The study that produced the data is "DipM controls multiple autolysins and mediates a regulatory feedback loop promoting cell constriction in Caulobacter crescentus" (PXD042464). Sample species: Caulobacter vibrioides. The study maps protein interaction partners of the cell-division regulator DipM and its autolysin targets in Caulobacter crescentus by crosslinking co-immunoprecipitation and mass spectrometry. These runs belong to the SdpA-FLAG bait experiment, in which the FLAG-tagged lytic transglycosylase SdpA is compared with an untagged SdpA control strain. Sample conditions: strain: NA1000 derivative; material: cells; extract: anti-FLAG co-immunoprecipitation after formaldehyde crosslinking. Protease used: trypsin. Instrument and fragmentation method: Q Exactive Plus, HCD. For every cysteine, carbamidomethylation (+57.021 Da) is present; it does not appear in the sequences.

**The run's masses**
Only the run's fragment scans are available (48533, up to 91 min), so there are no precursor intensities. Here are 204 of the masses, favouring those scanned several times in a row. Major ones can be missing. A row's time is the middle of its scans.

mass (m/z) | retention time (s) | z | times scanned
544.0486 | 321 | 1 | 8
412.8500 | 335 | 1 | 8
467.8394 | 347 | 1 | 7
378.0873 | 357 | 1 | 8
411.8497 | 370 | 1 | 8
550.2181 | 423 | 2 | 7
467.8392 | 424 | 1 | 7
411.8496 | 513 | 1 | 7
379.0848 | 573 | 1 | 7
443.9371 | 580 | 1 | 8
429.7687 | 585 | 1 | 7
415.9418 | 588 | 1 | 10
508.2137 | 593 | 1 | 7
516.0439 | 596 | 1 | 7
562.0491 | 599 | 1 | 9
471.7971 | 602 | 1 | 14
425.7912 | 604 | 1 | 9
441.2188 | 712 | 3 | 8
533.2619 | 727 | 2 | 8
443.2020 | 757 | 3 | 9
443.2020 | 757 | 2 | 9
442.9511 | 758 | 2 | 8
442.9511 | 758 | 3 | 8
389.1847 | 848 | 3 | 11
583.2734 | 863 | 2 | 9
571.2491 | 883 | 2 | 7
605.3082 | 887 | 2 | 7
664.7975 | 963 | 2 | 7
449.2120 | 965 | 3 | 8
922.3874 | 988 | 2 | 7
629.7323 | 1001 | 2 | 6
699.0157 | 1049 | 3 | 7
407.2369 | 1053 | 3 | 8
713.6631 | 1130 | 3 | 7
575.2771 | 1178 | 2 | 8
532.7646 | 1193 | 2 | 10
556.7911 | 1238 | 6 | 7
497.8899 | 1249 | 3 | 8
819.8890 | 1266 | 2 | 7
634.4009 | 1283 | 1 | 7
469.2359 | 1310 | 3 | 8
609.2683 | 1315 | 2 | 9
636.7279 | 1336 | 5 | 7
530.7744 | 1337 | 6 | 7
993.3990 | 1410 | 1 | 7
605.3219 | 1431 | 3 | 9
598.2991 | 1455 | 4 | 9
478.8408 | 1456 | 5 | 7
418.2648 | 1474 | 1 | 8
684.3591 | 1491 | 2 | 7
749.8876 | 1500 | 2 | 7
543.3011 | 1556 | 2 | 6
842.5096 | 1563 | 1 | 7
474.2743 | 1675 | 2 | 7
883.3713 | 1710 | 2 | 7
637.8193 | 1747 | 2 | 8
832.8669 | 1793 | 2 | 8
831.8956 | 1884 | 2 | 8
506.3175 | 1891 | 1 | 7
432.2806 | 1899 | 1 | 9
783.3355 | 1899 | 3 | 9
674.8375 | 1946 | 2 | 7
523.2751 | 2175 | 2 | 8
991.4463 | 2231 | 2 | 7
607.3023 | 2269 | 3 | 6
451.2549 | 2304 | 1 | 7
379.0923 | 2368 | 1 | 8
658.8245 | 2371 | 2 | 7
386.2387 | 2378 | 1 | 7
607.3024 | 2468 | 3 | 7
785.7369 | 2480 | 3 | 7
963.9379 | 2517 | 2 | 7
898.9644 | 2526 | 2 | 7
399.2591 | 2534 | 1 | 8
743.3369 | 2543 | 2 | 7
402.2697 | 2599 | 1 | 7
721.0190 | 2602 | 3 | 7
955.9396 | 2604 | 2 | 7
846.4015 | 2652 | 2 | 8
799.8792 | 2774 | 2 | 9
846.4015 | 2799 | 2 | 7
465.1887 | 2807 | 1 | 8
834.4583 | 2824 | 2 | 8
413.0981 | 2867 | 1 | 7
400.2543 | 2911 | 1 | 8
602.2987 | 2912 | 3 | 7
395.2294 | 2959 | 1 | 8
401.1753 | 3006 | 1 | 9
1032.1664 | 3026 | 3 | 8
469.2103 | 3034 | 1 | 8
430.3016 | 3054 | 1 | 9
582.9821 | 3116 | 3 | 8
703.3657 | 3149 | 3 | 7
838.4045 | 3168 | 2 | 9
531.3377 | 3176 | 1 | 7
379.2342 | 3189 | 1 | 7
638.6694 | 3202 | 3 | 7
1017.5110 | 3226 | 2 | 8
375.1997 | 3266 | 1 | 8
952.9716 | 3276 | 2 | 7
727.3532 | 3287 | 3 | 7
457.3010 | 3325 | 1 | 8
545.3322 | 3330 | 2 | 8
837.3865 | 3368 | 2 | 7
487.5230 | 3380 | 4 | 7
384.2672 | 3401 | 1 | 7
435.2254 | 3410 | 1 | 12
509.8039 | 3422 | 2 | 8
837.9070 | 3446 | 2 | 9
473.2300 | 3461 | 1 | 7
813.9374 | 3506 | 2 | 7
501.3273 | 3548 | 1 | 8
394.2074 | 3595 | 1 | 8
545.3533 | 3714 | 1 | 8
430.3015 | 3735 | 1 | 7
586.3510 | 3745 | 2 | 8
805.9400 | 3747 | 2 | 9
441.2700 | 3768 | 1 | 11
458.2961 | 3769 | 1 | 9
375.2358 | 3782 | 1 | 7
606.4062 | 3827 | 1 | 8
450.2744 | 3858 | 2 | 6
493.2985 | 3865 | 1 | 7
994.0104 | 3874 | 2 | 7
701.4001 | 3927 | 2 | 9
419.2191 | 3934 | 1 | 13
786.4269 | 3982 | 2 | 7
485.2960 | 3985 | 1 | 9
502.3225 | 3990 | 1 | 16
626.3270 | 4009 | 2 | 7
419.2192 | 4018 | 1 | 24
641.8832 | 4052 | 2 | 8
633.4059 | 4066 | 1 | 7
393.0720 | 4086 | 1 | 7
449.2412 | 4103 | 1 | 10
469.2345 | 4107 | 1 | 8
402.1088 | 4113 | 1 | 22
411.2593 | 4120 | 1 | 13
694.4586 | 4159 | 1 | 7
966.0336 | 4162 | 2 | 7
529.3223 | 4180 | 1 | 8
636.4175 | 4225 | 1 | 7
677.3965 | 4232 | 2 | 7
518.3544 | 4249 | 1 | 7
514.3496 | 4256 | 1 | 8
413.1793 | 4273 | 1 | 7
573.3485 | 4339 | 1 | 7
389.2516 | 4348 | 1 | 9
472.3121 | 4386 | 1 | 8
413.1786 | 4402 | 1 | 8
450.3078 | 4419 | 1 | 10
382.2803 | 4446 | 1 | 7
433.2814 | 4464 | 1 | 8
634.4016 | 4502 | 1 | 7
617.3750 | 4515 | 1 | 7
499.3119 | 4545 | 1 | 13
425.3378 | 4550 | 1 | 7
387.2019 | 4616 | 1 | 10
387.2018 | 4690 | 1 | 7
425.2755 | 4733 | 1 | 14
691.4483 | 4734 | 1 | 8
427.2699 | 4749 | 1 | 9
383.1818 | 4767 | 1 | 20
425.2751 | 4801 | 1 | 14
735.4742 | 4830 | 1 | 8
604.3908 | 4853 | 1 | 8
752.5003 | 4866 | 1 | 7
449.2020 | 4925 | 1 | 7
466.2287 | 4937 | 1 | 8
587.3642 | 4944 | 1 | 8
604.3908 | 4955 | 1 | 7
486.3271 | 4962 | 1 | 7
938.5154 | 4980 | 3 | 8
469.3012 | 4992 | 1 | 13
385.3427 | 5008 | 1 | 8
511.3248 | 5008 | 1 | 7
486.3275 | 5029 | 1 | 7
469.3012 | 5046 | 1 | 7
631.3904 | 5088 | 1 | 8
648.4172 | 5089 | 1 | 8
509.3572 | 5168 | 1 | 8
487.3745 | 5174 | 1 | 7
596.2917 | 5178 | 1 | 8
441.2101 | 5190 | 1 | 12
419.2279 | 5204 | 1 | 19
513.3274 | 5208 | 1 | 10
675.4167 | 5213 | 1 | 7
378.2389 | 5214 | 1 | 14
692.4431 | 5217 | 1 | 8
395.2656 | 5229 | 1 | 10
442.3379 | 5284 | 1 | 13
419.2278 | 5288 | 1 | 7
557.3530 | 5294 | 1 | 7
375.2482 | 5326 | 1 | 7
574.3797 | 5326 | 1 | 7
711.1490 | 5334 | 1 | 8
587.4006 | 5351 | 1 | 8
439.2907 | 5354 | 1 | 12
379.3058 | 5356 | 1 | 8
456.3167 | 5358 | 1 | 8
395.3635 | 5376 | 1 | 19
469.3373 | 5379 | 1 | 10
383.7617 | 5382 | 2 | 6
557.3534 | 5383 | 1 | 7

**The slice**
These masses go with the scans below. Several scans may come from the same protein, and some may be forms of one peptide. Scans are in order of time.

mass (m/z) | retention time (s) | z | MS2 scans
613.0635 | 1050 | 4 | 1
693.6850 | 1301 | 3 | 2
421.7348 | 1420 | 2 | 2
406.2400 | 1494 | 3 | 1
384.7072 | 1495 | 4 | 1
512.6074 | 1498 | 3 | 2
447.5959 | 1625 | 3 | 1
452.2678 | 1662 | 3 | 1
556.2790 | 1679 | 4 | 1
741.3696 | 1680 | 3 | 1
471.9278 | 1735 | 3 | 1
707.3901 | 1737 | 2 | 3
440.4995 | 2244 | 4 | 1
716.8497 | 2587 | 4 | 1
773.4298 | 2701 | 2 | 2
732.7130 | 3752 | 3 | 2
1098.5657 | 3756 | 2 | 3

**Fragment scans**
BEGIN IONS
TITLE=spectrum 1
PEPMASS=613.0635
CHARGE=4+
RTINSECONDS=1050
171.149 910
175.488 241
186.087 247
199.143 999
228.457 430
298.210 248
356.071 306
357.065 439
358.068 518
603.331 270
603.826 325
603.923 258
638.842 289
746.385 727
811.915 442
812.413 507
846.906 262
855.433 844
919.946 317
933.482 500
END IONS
Sequence: VVVAGGQESMSQAPHAQNLRGGQK, highly likely
Labelled peaks: a2 at 171.15, internal GQ at 186.09, b2 at 199.14, b3 at 298.21, y11++ at 603.33, y12++ at 638.84, y14++ at 746.39, y15++ at 811.92, y15++ isotope at 812.41, y16-NH3++ at 846.91, y16++ at 855.43, y17++ at 919.95

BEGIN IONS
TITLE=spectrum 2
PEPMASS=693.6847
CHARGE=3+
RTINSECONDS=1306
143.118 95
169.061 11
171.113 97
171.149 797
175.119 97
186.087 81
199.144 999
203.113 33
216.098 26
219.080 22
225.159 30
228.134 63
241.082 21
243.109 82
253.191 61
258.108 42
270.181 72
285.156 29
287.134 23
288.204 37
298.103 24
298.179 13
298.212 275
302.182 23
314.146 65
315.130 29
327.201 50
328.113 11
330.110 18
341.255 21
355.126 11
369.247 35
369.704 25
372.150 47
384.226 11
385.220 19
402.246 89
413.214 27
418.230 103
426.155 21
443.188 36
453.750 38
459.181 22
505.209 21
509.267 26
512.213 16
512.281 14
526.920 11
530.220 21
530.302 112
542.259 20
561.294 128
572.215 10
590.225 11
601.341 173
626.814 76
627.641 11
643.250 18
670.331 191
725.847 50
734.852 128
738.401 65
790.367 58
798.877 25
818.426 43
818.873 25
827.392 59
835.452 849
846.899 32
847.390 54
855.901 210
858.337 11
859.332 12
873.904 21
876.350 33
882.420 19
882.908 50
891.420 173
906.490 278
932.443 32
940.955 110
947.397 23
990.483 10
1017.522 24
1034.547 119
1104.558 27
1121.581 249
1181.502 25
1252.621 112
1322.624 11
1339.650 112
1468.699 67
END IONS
Compared with scan 1, the neutral mass is about 370.19 Da lighter. The peaks in common include scan 1's b2 and b3. Shifted by that mass, divided by the ion's charge: that scan's y11++ to 418.23 (y7++ here), y12++ to 453.75 (y8++ here), y14++ to 561.29 (y10++ here), y15++ to 626.81 (y11++ here), y16++ to 670.33 (y12++ here).
Sequence: VVVAGGQESMSQAPHAQNLR, almost certain
Labelled peaks: internal VA-CO at 143.12, internal VA at 171.11, a2 at 171.15, y1 at 175.12, internal GQ at 186.09, b2 at 199.14, internal SQ at 216.10, internal SM at 219.08, internal NL at 228.13, internal QN at 243.11, internal QE at 258.11, internal VVA at 270.18, internal VAGG at 285.16, internal SQA at 287.13, y2 at 288.20, b3 at 298.21, internal AQN at 314.15, internal GQE at 315.13, internal VVAG at 327.20, a4 at 341.26, b4 at 369.25, y6++ at 369.70, internal GGQE at 372.15, y3-NH3 at 385.22, y3 at 402.25, y7++ at 418.23, y8++ at 453.75, y9-NH3++ at 509.27, y4 at 530.30, y10++ at 561.29, y5 at 601.34, y11++ at 626.81, y18+++ at 627.64, y12++ at 670.33, y13-H2O++ at 725.85, y13++ at 734.85, y6 at 738.40, y14-NH3++ at 790.37, y14++ at 798.88, y7-NH3 at 818.43, y15-NH3++ at 818.87, y15++ at 827.39, y7 at 835.45, y16-H2O++ at 846.90, y16-NH3++ at 847.39, y16++ at 855.90, y17-H2O++ at 882.42, y17-NH3++ at 882.91, y17++ at 891.42, y8 at 906.49, y18-NH3++ at 932.44, y18++ at 940.96, y19++ at 990.48, y9-NH3 at 1017.52, y9 at 1034.55, y10-NH3 at 1104.56, y10 at 1121.58, y11 at 1252.62, y12-NH3 at 1322.62, y12 at 1339.65, y13 at 1468.70

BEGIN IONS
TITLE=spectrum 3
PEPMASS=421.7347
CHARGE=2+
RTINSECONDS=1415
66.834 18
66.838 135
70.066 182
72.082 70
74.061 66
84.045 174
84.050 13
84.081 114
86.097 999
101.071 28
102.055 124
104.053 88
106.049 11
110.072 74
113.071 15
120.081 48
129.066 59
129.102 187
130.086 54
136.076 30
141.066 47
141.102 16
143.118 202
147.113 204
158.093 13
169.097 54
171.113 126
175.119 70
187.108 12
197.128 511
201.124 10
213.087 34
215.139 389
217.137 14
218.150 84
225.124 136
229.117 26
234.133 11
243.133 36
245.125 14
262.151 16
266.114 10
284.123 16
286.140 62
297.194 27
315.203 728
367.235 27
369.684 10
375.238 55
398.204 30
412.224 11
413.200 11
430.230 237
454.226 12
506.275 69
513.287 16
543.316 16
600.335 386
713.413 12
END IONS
Sequence: ELGLDPAK, almost certain
Labelled peaks: imm(P) at 70.07, imm(E-H2O) at 84.05, imm(K-NH3) at 84.08, imm(L/I) at 86.10, a1 at 102.06, y1-H2O at 129.10, y1-NH3 at 130.09, internal PA-CO at 141.10, internal LG-CO at 143.12, y1 at 147.11, internal PA at 169.10, internal LG at 171.11, y2-NH3 at 201.12, internal DP at 213.09, a2 at 215.14, y2 at 218.15, b2-H2O at 225.12, internal LD at 229.12, b2 at 243.13, internal DPA at 284.12, internal GLD at 286.14, y3-H2O at 297.19, y3 at 315.20, y4-NH3 at 413.20, y4 at 430.23, y5 at 543.32, y6 at 600.34, y7 at 713.41

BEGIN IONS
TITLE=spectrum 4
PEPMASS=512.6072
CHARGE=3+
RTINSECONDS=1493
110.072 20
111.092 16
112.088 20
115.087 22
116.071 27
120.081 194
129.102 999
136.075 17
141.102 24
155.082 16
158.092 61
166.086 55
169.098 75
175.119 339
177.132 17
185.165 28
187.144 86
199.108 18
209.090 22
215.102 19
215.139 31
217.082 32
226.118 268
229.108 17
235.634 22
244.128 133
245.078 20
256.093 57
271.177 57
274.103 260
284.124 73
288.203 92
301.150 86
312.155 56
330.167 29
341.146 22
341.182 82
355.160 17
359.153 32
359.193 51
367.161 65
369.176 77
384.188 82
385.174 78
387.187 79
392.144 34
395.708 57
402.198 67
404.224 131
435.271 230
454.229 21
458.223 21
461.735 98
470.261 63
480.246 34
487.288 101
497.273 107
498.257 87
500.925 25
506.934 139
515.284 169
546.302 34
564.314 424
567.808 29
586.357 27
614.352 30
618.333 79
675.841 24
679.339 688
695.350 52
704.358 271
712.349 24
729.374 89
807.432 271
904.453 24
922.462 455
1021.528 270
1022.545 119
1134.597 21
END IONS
Sequence: KGDTIVDKDEFIR, almost certain
Labelled peaks: imm(R-NH3) at 112.09, imm(F) at 120.08, y1-NH3 at 158.09, b2-NH3 at 169.10, y1 at 175.12, internal TI-CO at 187.14, internal VD at 215.10, internal TI at 215.14, internal DT at 217.08, internal DK at 244.13, internal DE at 245.08, internal GDT-H2O at 256.09, y2-NH3 at 271.18, internal GDT at 274.10, b3-NH3 at 284.12, y2 at 288.20, b3 at 301.15, internal DTI-H2O at 312.16, internal DTI at 330.17, internal DKD at 359.15, b4-H2O at 384.19, b4-NH3 at 385.17, internal GDTI at 387.19, internal DEF at 392.14, y6-NH3++ at 395.71, b4 at 402.20, y6++ at 404.22, y3 at 435.27, internal VDKD at 458.22, y7++ at 461.74, a5 at 487.29, b5-H2O at 497.27, b5-NH3 at 498.26, precursor-NH3+++ at 506.93, b5 at 515.28, y4-H2O at 546.30, y4 at 564.31, y9++ at 567.81, a6 at 586.36, b6 at 614.35, y10++ at 618.33, y11++ at 675.84, y5 at 679.34, y12-H2O++ at 695.35, y12++ at 704.36, b7-NH3 at 712.35, b7 at 729.37, y6 at 807.43, y7-H2O at 904.45, y7 at 922.46, y8 at 1021.53

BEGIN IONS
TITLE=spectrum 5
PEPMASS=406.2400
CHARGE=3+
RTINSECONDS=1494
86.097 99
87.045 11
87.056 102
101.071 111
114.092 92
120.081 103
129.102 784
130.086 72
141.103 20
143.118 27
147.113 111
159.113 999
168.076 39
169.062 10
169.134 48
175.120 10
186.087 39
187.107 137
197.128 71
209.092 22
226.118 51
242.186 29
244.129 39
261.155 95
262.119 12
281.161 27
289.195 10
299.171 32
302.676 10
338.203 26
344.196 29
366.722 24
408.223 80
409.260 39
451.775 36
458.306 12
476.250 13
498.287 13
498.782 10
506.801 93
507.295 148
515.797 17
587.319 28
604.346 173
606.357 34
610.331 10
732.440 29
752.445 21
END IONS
Sequence: SVQGLKPVFNK, almost certain
Labelled peaks: imm(L/I) at 86.10, imm(N) at 87.06, imm(Q) at 101.07, imm(F) at 120.08, y1-H2O at 129.10, y1-NH3 at 130.09, y1 at 147.11, a2 at 159.11, internal PV-CO at 169.13, internal QG at 186.09, b2 at 187.11, internal PV at 197.13, internal LK at 242.19, y2-NH3 at 244.13, y2 at 261.16, internal FN at 262.12, internal QGL at 299.17, y5++ at 302.68, internal PVF at 344.20, y6++ at 366.72, y3 at 408.22, y8++ at 451.78, y4 at 507.30, y5-NH3 at 587.32, y5 at 604.35, y6 at 732.44

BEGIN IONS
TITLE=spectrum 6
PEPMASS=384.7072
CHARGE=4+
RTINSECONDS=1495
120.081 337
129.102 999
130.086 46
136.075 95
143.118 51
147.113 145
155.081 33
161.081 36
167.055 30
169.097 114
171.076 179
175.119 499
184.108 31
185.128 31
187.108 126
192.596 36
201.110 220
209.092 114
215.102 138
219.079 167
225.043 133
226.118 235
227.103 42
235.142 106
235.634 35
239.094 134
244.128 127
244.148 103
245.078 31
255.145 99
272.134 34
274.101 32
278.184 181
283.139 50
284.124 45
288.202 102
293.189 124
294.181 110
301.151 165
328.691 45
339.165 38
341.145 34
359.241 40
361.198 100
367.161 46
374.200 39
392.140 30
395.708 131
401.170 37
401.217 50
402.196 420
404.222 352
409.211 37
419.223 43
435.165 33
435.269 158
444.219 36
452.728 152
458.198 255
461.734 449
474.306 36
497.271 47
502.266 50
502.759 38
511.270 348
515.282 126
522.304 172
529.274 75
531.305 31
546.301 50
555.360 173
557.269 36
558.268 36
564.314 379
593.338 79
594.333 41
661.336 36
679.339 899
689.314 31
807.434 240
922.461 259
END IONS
Same neutral mass as scan 4, at another charge and at about the same time. Recurring here: that scan's y2, y3, y4, y5, y6, y6++, y7 and y7++.
Sequence: KGDTIVDKDEFIR, almost certain
Labelled peaks: imm(F) at 120.08, b2-NH3 at 169.10, y1 at 175.12, internal VD-CO at 187.11, b4-H2O++ at 192.60, internal VD at 215.10, internal DK at 244.13, internal DE at 245.08, internal GDT at 274.10, b3-H2O at 283.14, b3-NH3 at 284.12, y2 at 288.20, b3 at 301.15, a4 at 374.20, y6-NH3++ at 395.71, b4 at 402.20, y6++ at 404.22, y3 at 435.27, y7-H2O++ at 452.73, y7++ at 461.73, b5-H2O at 497.27, y8-H2O++ at 502.27, y8-NH3++ at 502.76, y8++ at 511.27, b5 at 515.28, y4-H2O at 546.30, y4 at 564.31, y5 at 679.34, y6 at 807.43, y7 at 922.46

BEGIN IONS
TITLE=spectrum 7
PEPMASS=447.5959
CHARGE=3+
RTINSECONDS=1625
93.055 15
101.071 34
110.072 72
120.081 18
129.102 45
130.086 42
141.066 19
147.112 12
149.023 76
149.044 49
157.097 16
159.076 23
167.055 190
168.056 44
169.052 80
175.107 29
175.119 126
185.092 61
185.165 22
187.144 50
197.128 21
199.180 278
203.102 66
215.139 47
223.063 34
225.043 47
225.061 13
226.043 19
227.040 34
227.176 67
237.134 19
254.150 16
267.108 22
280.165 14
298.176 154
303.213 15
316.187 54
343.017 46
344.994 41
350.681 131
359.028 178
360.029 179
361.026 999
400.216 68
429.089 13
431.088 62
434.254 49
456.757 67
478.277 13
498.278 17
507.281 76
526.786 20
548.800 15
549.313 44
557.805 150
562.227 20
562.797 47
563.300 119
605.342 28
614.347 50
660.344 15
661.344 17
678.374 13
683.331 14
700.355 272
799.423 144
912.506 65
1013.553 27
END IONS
Sequence: ILTTLVHEMKR, almost certain
Labelled peaks: imm(H) at 110.07, y1 at 175.12, a2 at 199.18, b2 at 227.18, internal LTT-H2O at 298.18, y2 at 303.21, internal LTT at 316.19, y5++ at 350.68, y6++ at 400.22, y3 at 434.25, y7++ at 456.76, y8-H2O++ at 498.28, y8++ at 507.28, y9-H2O++ at 548.80, y9++ at 557.81, y4 at 563.30, y10-H2O++ at 605.34, y10++ at 614.35, y5-NH3 at 683.33, y5 at 700.36, y6 at 799.42, y7 at 912.51, y8 at 1013.55

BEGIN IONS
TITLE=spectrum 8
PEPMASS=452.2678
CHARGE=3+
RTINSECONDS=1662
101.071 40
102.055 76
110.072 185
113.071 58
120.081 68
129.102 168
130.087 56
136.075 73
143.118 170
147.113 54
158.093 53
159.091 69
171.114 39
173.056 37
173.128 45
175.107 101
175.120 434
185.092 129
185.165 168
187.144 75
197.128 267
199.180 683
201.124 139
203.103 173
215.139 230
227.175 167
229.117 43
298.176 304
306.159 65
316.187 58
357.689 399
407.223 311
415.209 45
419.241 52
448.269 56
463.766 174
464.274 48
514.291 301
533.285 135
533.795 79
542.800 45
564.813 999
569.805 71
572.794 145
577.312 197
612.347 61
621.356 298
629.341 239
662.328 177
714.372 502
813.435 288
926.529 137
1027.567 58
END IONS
Relative to scan 7, the neutral mass is about 14.02 Da heavier. Recurring here: that scan's b2 and y1. Shifted by that mass, divided by the ion's charge: scan 7's y3 to 448.27, y4 to 577.31, y5 to 714.37, y5++ to 357.69, y6 to 813.44.
Sequence: ILTTLVHEMK[Methyl]R, highly likely
Labelled peaks: imm(E) at 102.06, imm(H) at 110.07, y1-NH3 at 158.09, internal TT-CO at 175.11, y1 at 175.12, internal TT-H2O at 185.09, internal LT-CO at 187.14, internal LT-H2O at 197.13, a2 at 199.18, internal TT at 203.10, internal LT at 215.14, b2 at 227.18, internal LTT-H2O at 298.18, internal LTT at 316.19, y5++ at 357.69, y6++ at 407.22, y3 at 448.27, y7++ at 463.77, y8++ at 514.29, y9++ at 564.81, y4 at 577.31, y10-H2O++ at 612.35, y10++ at 621.36, y5 at 714.37, y6 at 813.44, y7 at 926.53, y8 at 1027.57

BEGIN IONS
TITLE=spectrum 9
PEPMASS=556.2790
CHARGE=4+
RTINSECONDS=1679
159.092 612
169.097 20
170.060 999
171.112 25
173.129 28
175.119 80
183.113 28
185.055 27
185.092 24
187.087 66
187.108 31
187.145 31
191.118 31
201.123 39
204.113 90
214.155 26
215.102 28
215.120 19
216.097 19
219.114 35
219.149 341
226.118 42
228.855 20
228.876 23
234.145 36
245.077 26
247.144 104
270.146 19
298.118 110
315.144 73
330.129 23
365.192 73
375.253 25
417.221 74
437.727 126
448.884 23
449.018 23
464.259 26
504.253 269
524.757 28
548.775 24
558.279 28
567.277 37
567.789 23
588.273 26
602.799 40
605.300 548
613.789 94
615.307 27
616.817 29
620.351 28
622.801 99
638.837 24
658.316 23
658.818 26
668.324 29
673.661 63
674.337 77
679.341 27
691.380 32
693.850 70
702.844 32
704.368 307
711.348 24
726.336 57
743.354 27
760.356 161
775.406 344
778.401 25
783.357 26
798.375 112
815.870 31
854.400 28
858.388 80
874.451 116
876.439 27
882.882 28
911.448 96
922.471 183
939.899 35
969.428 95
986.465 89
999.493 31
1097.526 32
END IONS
Sequence: WQITREDQDKFAVTSQNR, almost certain
Labelled peaks: imm(W) at 159.09, internal AV at 171.11, internal VT-CO at 173.13, y1 at 175.12, internal VT-H2O at 183.11, internal FA-CO at 191.12, internal VT at 201.12, internal SQ at 216.10, internal FA at 219.11, internal ED at 245.08, b2-NH3 at 298.12, b2 at 315.14, y3 at 417.22, y4 at 504.25, y5-NH3 at 588.27, y5 at 605.30, y17+++ at 679.34, y6 at 704.37, y13-H2O++ at 760.36, y7 at 775.41, y8 at 922.47

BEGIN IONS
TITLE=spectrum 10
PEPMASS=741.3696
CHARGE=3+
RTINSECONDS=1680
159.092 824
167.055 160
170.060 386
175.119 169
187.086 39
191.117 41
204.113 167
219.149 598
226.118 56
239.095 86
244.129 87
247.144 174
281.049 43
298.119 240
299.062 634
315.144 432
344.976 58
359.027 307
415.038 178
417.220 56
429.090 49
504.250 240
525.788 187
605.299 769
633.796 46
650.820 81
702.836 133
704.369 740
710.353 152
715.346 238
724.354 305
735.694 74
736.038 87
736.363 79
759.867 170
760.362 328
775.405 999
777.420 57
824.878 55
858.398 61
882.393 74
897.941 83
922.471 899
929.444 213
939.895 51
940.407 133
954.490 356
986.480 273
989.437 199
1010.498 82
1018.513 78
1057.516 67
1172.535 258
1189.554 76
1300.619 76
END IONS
The same neutral mass as scan 9, at another charge and at about the same time. Shared peaks include that scan's b2, y1, y3, y4, y5, y6, y7 and y8.
Sequence: WQITREDQDKFAVTSQNR, almost certain
Labelled peaks: imm(W) at 159.09, y1 at 175.12, internal DK at 244.13, b2-NH3 at 298.12, b2 at 315.14, y3 at 417.22, y4 at 504.25, y9++ at 525.79, y5 at 605.30, b10++ at 650.82, y6 at 704.37, b11-H2O++ at 715.35, b11++ at 724.35, precursor-NH3+++ at 735.69, b12++ at 759.87, y13-H2O++ at 760.36, y7 at 775.41, y15++ at 897.94, y8 at 922.47, b7 at 929.44, y16++ at 954.49, y17++ at 1018.51, b8 at 1057.52, b9 at 1172.54, b10 at 1300.62

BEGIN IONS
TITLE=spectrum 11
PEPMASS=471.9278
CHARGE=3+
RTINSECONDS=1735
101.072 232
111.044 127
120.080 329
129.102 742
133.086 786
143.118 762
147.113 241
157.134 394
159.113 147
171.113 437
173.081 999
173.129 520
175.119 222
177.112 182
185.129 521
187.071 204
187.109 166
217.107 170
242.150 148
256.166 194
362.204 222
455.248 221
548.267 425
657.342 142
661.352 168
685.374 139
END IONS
Sequence: AVALAAQQIADGSAK, highly likely
Labelled peaks: imm(Q) at 101.07, y1-H2O at 129.10, a2 at 143.12, y1 at 147.11, b2 at 171.11, b3 at 242.15, internal ALA at 256.17, y4 at 362.20, y6 at 548.27, y7 at 661.35

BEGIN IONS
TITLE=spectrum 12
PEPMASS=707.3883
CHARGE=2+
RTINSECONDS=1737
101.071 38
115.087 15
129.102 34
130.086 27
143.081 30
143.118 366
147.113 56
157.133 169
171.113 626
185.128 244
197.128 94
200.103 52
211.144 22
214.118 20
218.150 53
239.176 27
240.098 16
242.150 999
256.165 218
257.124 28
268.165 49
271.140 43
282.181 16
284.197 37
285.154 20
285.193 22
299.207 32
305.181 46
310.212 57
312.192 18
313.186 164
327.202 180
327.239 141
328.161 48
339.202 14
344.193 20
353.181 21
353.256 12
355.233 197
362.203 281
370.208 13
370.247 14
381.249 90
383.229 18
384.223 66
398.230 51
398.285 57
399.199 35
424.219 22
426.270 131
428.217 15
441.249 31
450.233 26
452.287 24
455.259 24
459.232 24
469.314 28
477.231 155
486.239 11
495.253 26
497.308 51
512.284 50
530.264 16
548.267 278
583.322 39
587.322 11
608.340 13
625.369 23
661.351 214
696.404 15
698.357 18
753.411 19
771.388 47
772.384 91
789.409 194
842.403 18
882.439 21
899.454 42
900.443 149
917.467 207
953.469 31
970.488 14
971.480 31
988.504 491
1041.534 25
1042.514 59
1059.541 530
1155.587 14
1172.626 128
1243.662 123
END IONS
Same neutral mass as scan 11, at another charge and at about the same time. Recurring here: scan 11's b2, b3, y1, y4, y6 and y7.
Sequence: AVALAAQQIADGSAK, almost certain
Labelled peaks: imm(Q) at 101.07, internal AA-CO at 115.09, y1-H2O at 129.10, y1-NH3 at 130.09, internal AA at 143.08, a2 at 143.12, y1 at 147.11, internal AL-CO at 157.13, b2 at 171.11, internal AL at 185.13, internal AQ at 200.10, y2 at 218.15, b3 at 242.15, internal ALA at 256.17, internal QQ at 257.12, internal AAQ at 271.14, internal VAL at 284.20, y3 at 305.18, internal QIA at 313.19, internal ALAA at 327.20, a4 at 327.24, internal AQQ at 328.16, y4-H2O at 344.19, b4 at 355.23, y4 at 362.20, internal QQI at 370.21, internal LAAQ at 384.22, internal AAQQ at 399.20, b5 at 426.27, internal QIAD at 428.22, internal AQQI at 441.25, y9-H2O++ at 450.23, a6 at 469.31, y5 at 477.23, y10-NH3++ at 486.24, b6 at 497.31, y6 at 548.27, b7-NH3 at 608.34, b7 at 625.37, y7 at 661.35, y8-NH3 at 772.38, y8 at 789.41, y9-H2O at 899.45, y9-NH3 at 900.44, y9 at 917.47, y10-H2O at 970.49, y10-NH3 at 971.48, y10 at 988.50, y11-H2O at 1041.53, y11-NH3 at 1042.51, y11 at 1059.54, y12 at 1172.63, y13 at 1243.66

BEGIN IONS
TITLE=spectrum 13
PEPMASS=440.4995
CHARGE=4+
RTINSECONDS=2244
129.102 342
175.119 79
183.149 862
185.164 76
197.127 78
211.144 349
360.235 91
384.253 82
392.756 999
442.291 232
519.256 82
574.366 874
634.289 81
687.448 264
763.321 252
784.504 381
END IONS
Sequence: AGKFDDEIVPITIKGR, almost certain
Labelled peaks: y1 at 175.12, internal PI-CO at 183.15, internal VP at 197.13, internal PI at 211.14, y3 at 360.24, y7++ at 392.76, y8++ at 442.29, b5 at 519.26, y5 at 574.37, b6 at 634.29, y6 at 687.45, b7 at 763.32, y7 at 784.50

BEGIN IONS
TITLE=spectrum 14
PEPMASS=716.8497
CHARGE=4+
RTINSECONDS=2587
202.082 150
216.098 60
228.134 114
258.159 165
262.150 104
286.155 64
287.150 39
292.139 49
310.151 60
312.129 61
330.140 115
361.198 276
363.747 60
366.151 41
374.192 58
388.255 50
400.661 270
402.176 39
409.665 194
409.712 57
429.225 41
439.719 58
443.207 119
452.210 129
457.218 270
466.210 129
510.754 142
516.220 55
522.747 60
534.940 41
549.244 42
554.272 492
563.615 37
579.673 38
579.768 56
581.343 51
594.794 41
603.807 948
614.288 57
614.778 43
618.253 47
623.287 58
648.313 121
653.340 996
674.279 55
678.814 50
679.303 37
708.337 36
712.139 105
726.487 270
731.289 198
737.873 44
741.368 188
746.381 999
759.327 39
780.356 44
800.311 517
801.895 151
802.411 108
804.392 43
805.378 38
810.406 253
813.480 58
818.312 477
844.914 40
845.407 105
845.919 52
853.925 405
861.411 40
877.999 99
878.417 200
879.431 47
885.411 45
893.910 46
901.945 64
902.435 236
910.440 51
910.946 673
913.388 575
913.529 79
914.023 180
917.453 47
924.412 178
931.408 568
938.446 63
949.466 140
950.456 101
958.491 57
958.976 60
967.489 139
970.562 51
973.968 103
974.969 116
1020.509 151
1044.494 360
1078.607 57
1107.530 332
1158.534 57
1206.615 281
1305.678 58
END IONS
Sequence: no reliable match

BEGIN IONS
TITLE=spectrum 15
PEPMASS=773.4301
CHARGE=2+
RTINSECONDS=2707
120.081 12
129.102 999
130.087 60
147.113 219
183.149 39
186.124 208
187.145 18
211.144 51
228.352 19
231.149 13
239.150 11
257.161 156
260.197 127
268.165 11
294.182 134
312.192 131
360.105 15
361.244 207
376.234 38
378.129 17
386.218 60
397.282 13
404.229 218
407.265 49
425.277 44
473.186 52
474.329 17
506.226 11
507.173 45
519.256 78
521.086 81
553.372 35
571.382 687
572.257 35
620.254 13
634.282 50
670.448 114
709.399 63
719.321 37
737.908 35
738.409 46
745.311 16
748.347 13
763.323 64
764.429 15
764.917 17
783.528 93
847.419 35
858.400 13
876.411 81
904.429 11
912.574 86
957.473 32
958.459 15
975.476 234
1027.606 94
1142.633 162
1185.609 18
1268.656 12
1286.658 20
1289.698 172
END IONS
Relative to scan 13, the neutral mass is about 213.12 Da lighter. Recurring here: that scan's b5, b6 and b7. Moved by the same mass: scan 13's y3 to 147.11 (y1 here), y5 to 361.24 (y3 here), y6 to 474.33 (y4 here), y7 to 571.38 (y5 here).
Sequence: AGKFDDEIVPITIK, almost certain
Labelled peaks: imm(F) at 120.08, y1-H2O at 129.10, y1-NH3 at 130.09, y1 at 147.11, internal PI-CO at 183.15, internal GK at 186.12, internal PI at 211.14, b3-H2O at 239.15, b3 at 257.16, y2 at 260.20, internal PIT-H2O at 294.18, internal PIT at 312.19, internal DDE at 360.11, y3 at 361.24, a4 at 376.23, internal FDD at 378.13, b4-H2O at 386.22, b4 at 404.23, internal PITI at 425.28, internal DDEI at 473.19, y4 at 474.33, internal KFDD at 506.23, internal FDDE at 507.17, b5 at 519.26, y5-H2O at 553.37, y5 at 571.38, b6 at 634.28, y6 at 670.45, y12++ at 709.40, y13++ at 737.91, y13++ isotope at 738.41, b7-H2O at 745.31, b7 at 763.32, precursor-H2O++ at 764.43, precursor-NH3++ at 764.92, y7 at 783.53, b8-H2O at 858.40, b8 at 876.41, y8 at 912.57, b9-H2O at 957.47, b9-NH3 at 958.46, b9 at 975.48, y9 at 1027.61, y10 at 1142.63, b11 at 1185.61, b12-H2O at 1268.66, b12 at 1286.66, y11 at 1289.70

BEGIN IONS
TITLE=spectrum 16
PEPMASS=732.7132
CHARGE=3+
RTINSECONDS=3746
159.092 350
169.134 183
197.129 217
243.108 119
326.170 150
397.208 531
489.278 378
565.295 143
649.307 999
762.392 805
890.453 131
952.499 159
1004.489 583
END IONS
Sequence: AGIPVEAPAWSLNQLCGSGLR, highly likely
Labelled peaks: imm(W) at 159.09, internal PV-CO at 169.13, internal PV at 197.13, internal NQ at 243.11, internal PVE at 326.17, internal PVEA at 397.21, y5 at 489.28, internal PVEAPA at 565.30, y6 at 649.31, y7 at 762.39, y8 at 890.45, y9 at 1004.49

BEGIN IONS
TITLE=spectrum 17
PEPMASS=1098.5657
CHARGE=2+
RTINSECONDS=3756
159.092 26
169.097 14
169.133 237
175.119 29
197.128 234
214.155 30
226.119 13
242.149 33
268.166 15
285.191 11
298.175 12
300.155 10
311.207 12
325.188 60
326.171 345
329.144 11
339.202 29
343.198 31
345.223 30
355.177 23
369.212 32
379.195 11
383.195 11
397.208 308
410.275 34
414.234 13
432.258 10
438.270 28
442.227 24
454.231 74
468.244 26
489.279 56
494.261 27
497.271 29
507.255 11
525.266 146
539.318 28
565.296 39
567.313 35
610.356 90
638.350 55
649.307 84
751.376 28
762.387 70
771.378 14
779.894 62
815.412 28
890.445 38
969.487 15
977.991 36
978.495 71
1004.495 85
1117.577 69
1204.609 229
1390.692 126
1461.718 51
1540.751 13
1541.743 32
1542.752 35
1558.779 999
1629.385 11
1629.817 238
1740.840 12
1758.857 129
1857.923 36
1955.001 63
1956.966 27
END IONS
Same neutral mass as scan 16, in a different charge state and at about the same time. The peaks in common include scan 16's y5, y6, y7, y8 and y9.
Sequence: AGIPVEAPAWSLNQLCGSGLR, almost certain
Labelled peaks: imm(W) at 159.09, internal AP at 169.10, internal PV-CO at 169.13, y1 at 175.12, internal PV at 197.13, a3 at 214.16, b3 at 242.15, internal GIP at 268.17, internal VEA at 300.16, a4 at 311.21, internal PVE at 326.17, b4 at 339.20, y3 at 345.22, internal PAW at 355.18, internal PVEA at 397.21, a5 at 410.28, y4 at 432.26, b5 at 438.27, y5 at 489.28, internal PVEAP at 494.26, a6 at 539.32, internal PVEAPA at 565.30, b6 at 567.31, a7 at 610.36, b7 at 638.35, y6 at 649.31, y7 at 762.39, y14-NH3++ at 771.38, y14++ at 779.89, y15++ at 815.41, y8 at 890.45, y18-NH3++ at 969.49, y18++ at 977.99, y18++ isotope at 978.50, y9 at 1004.50, y10 at 1117.58, y11 at 1204.61, y12 at 1390.69, y13 at 1461.72, y14-H2O at 1540.75, y14-NH3 at 1541.74, y14-NH3 isotope at 1542.75, y14 at 1558.78, y15 at 1629.82, y16-H2O at 1740.84, y16 at 1758.86, y17 at 1857.92

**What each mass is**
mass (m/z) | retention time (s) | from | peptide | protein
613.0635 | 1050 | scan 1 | VVVAGGQESMSQAPHAQNLRGGQK | Acetyl-CoA acetyltransferase (A0A0H3C5Q0)
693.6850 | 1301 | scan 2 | VVVAGGQESMSQAPHAQNLR | Acetyl-CoA acetyltransferase (A0A0H3C5Q0)
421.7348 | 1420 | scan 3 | ELGLDPAK | Acetyl-CoA acetyltransferase (A0A0H3C5Q0)
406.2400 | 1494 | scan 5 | SVQGLKPVFNK | Acetyl-CoA acetyltransferase (A0A0H3C5Q0)
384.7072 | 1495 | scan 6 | KGDTIVDKDEFIR | Acetyl-CoA acetyltransferase (A0A0H3C5Q0)
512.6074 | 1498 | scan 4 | KGDTIVDKDEFIR | Acetyl-CoA acetyltransferase (A0A0H3C5Q0)
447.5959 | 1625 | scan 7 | ILTTLVHEMKR | Acetyl-CoA acetyltransferase (A0A0H3C5Q0)
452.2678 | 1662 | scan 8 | ILTTLVHEMK[Methyl]R | Acetyl-CoA acetyltransferase (A0A0H3C5Q0)
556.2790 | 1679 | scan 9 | WQITREDQDKFAVTSQNR | Acetyl-CoA acetyltransferase (A0A0H3C5Q0)
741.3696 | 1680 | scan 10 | WQITREDQDKFAVTSQNR | Acetyl-CoA acetyltransferase (A0A0H3C5Q0)
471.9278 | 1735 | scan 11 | AVALAAQQIADGSAK | Acetyl-CoA acetyltransferase (A0A0H3C5Q0)
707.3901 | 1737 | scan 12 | AVALAAQQIADGSAK | Acetyl-CoA acetyltransferase (A0A0H3C5Q0)
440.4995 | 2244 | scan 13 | AGKFDDEIVPITIKGR | Acetyl-CoA acetyltransferase (A0A0H3C5Q0)
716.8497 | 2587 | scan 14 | unassigned | -
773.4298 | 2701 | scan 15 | AGKFDDEIVPITIK | Acetyl-CoA acetyltransferase (A0A0H3C5Q0)
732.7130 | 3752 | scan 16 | AGIPVEAPAWSLNQLCGSGLR | Acetyl-CoA acetyltransferase (A0A0H3C5Q0)
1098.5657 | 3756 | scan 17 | AGIPVEAPAWSLNQLCGSGLR | Acetyl-CoA acetyltransferase (A0A0H3C5Q0)

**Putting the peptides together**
- Scans 1, 2, 3, 4, 5, 6, 7, 8, 9, 10, 11, 12, 13, 15, 16 and 17: 11 peptides of Acetyl-CoA acetyltransferase (CCNA_00544, A0A0H3C5Q0). These scans cover residues 73-132, 167-184, 191-219, 226-236, 328-335 and 356-366 of its 391 residues.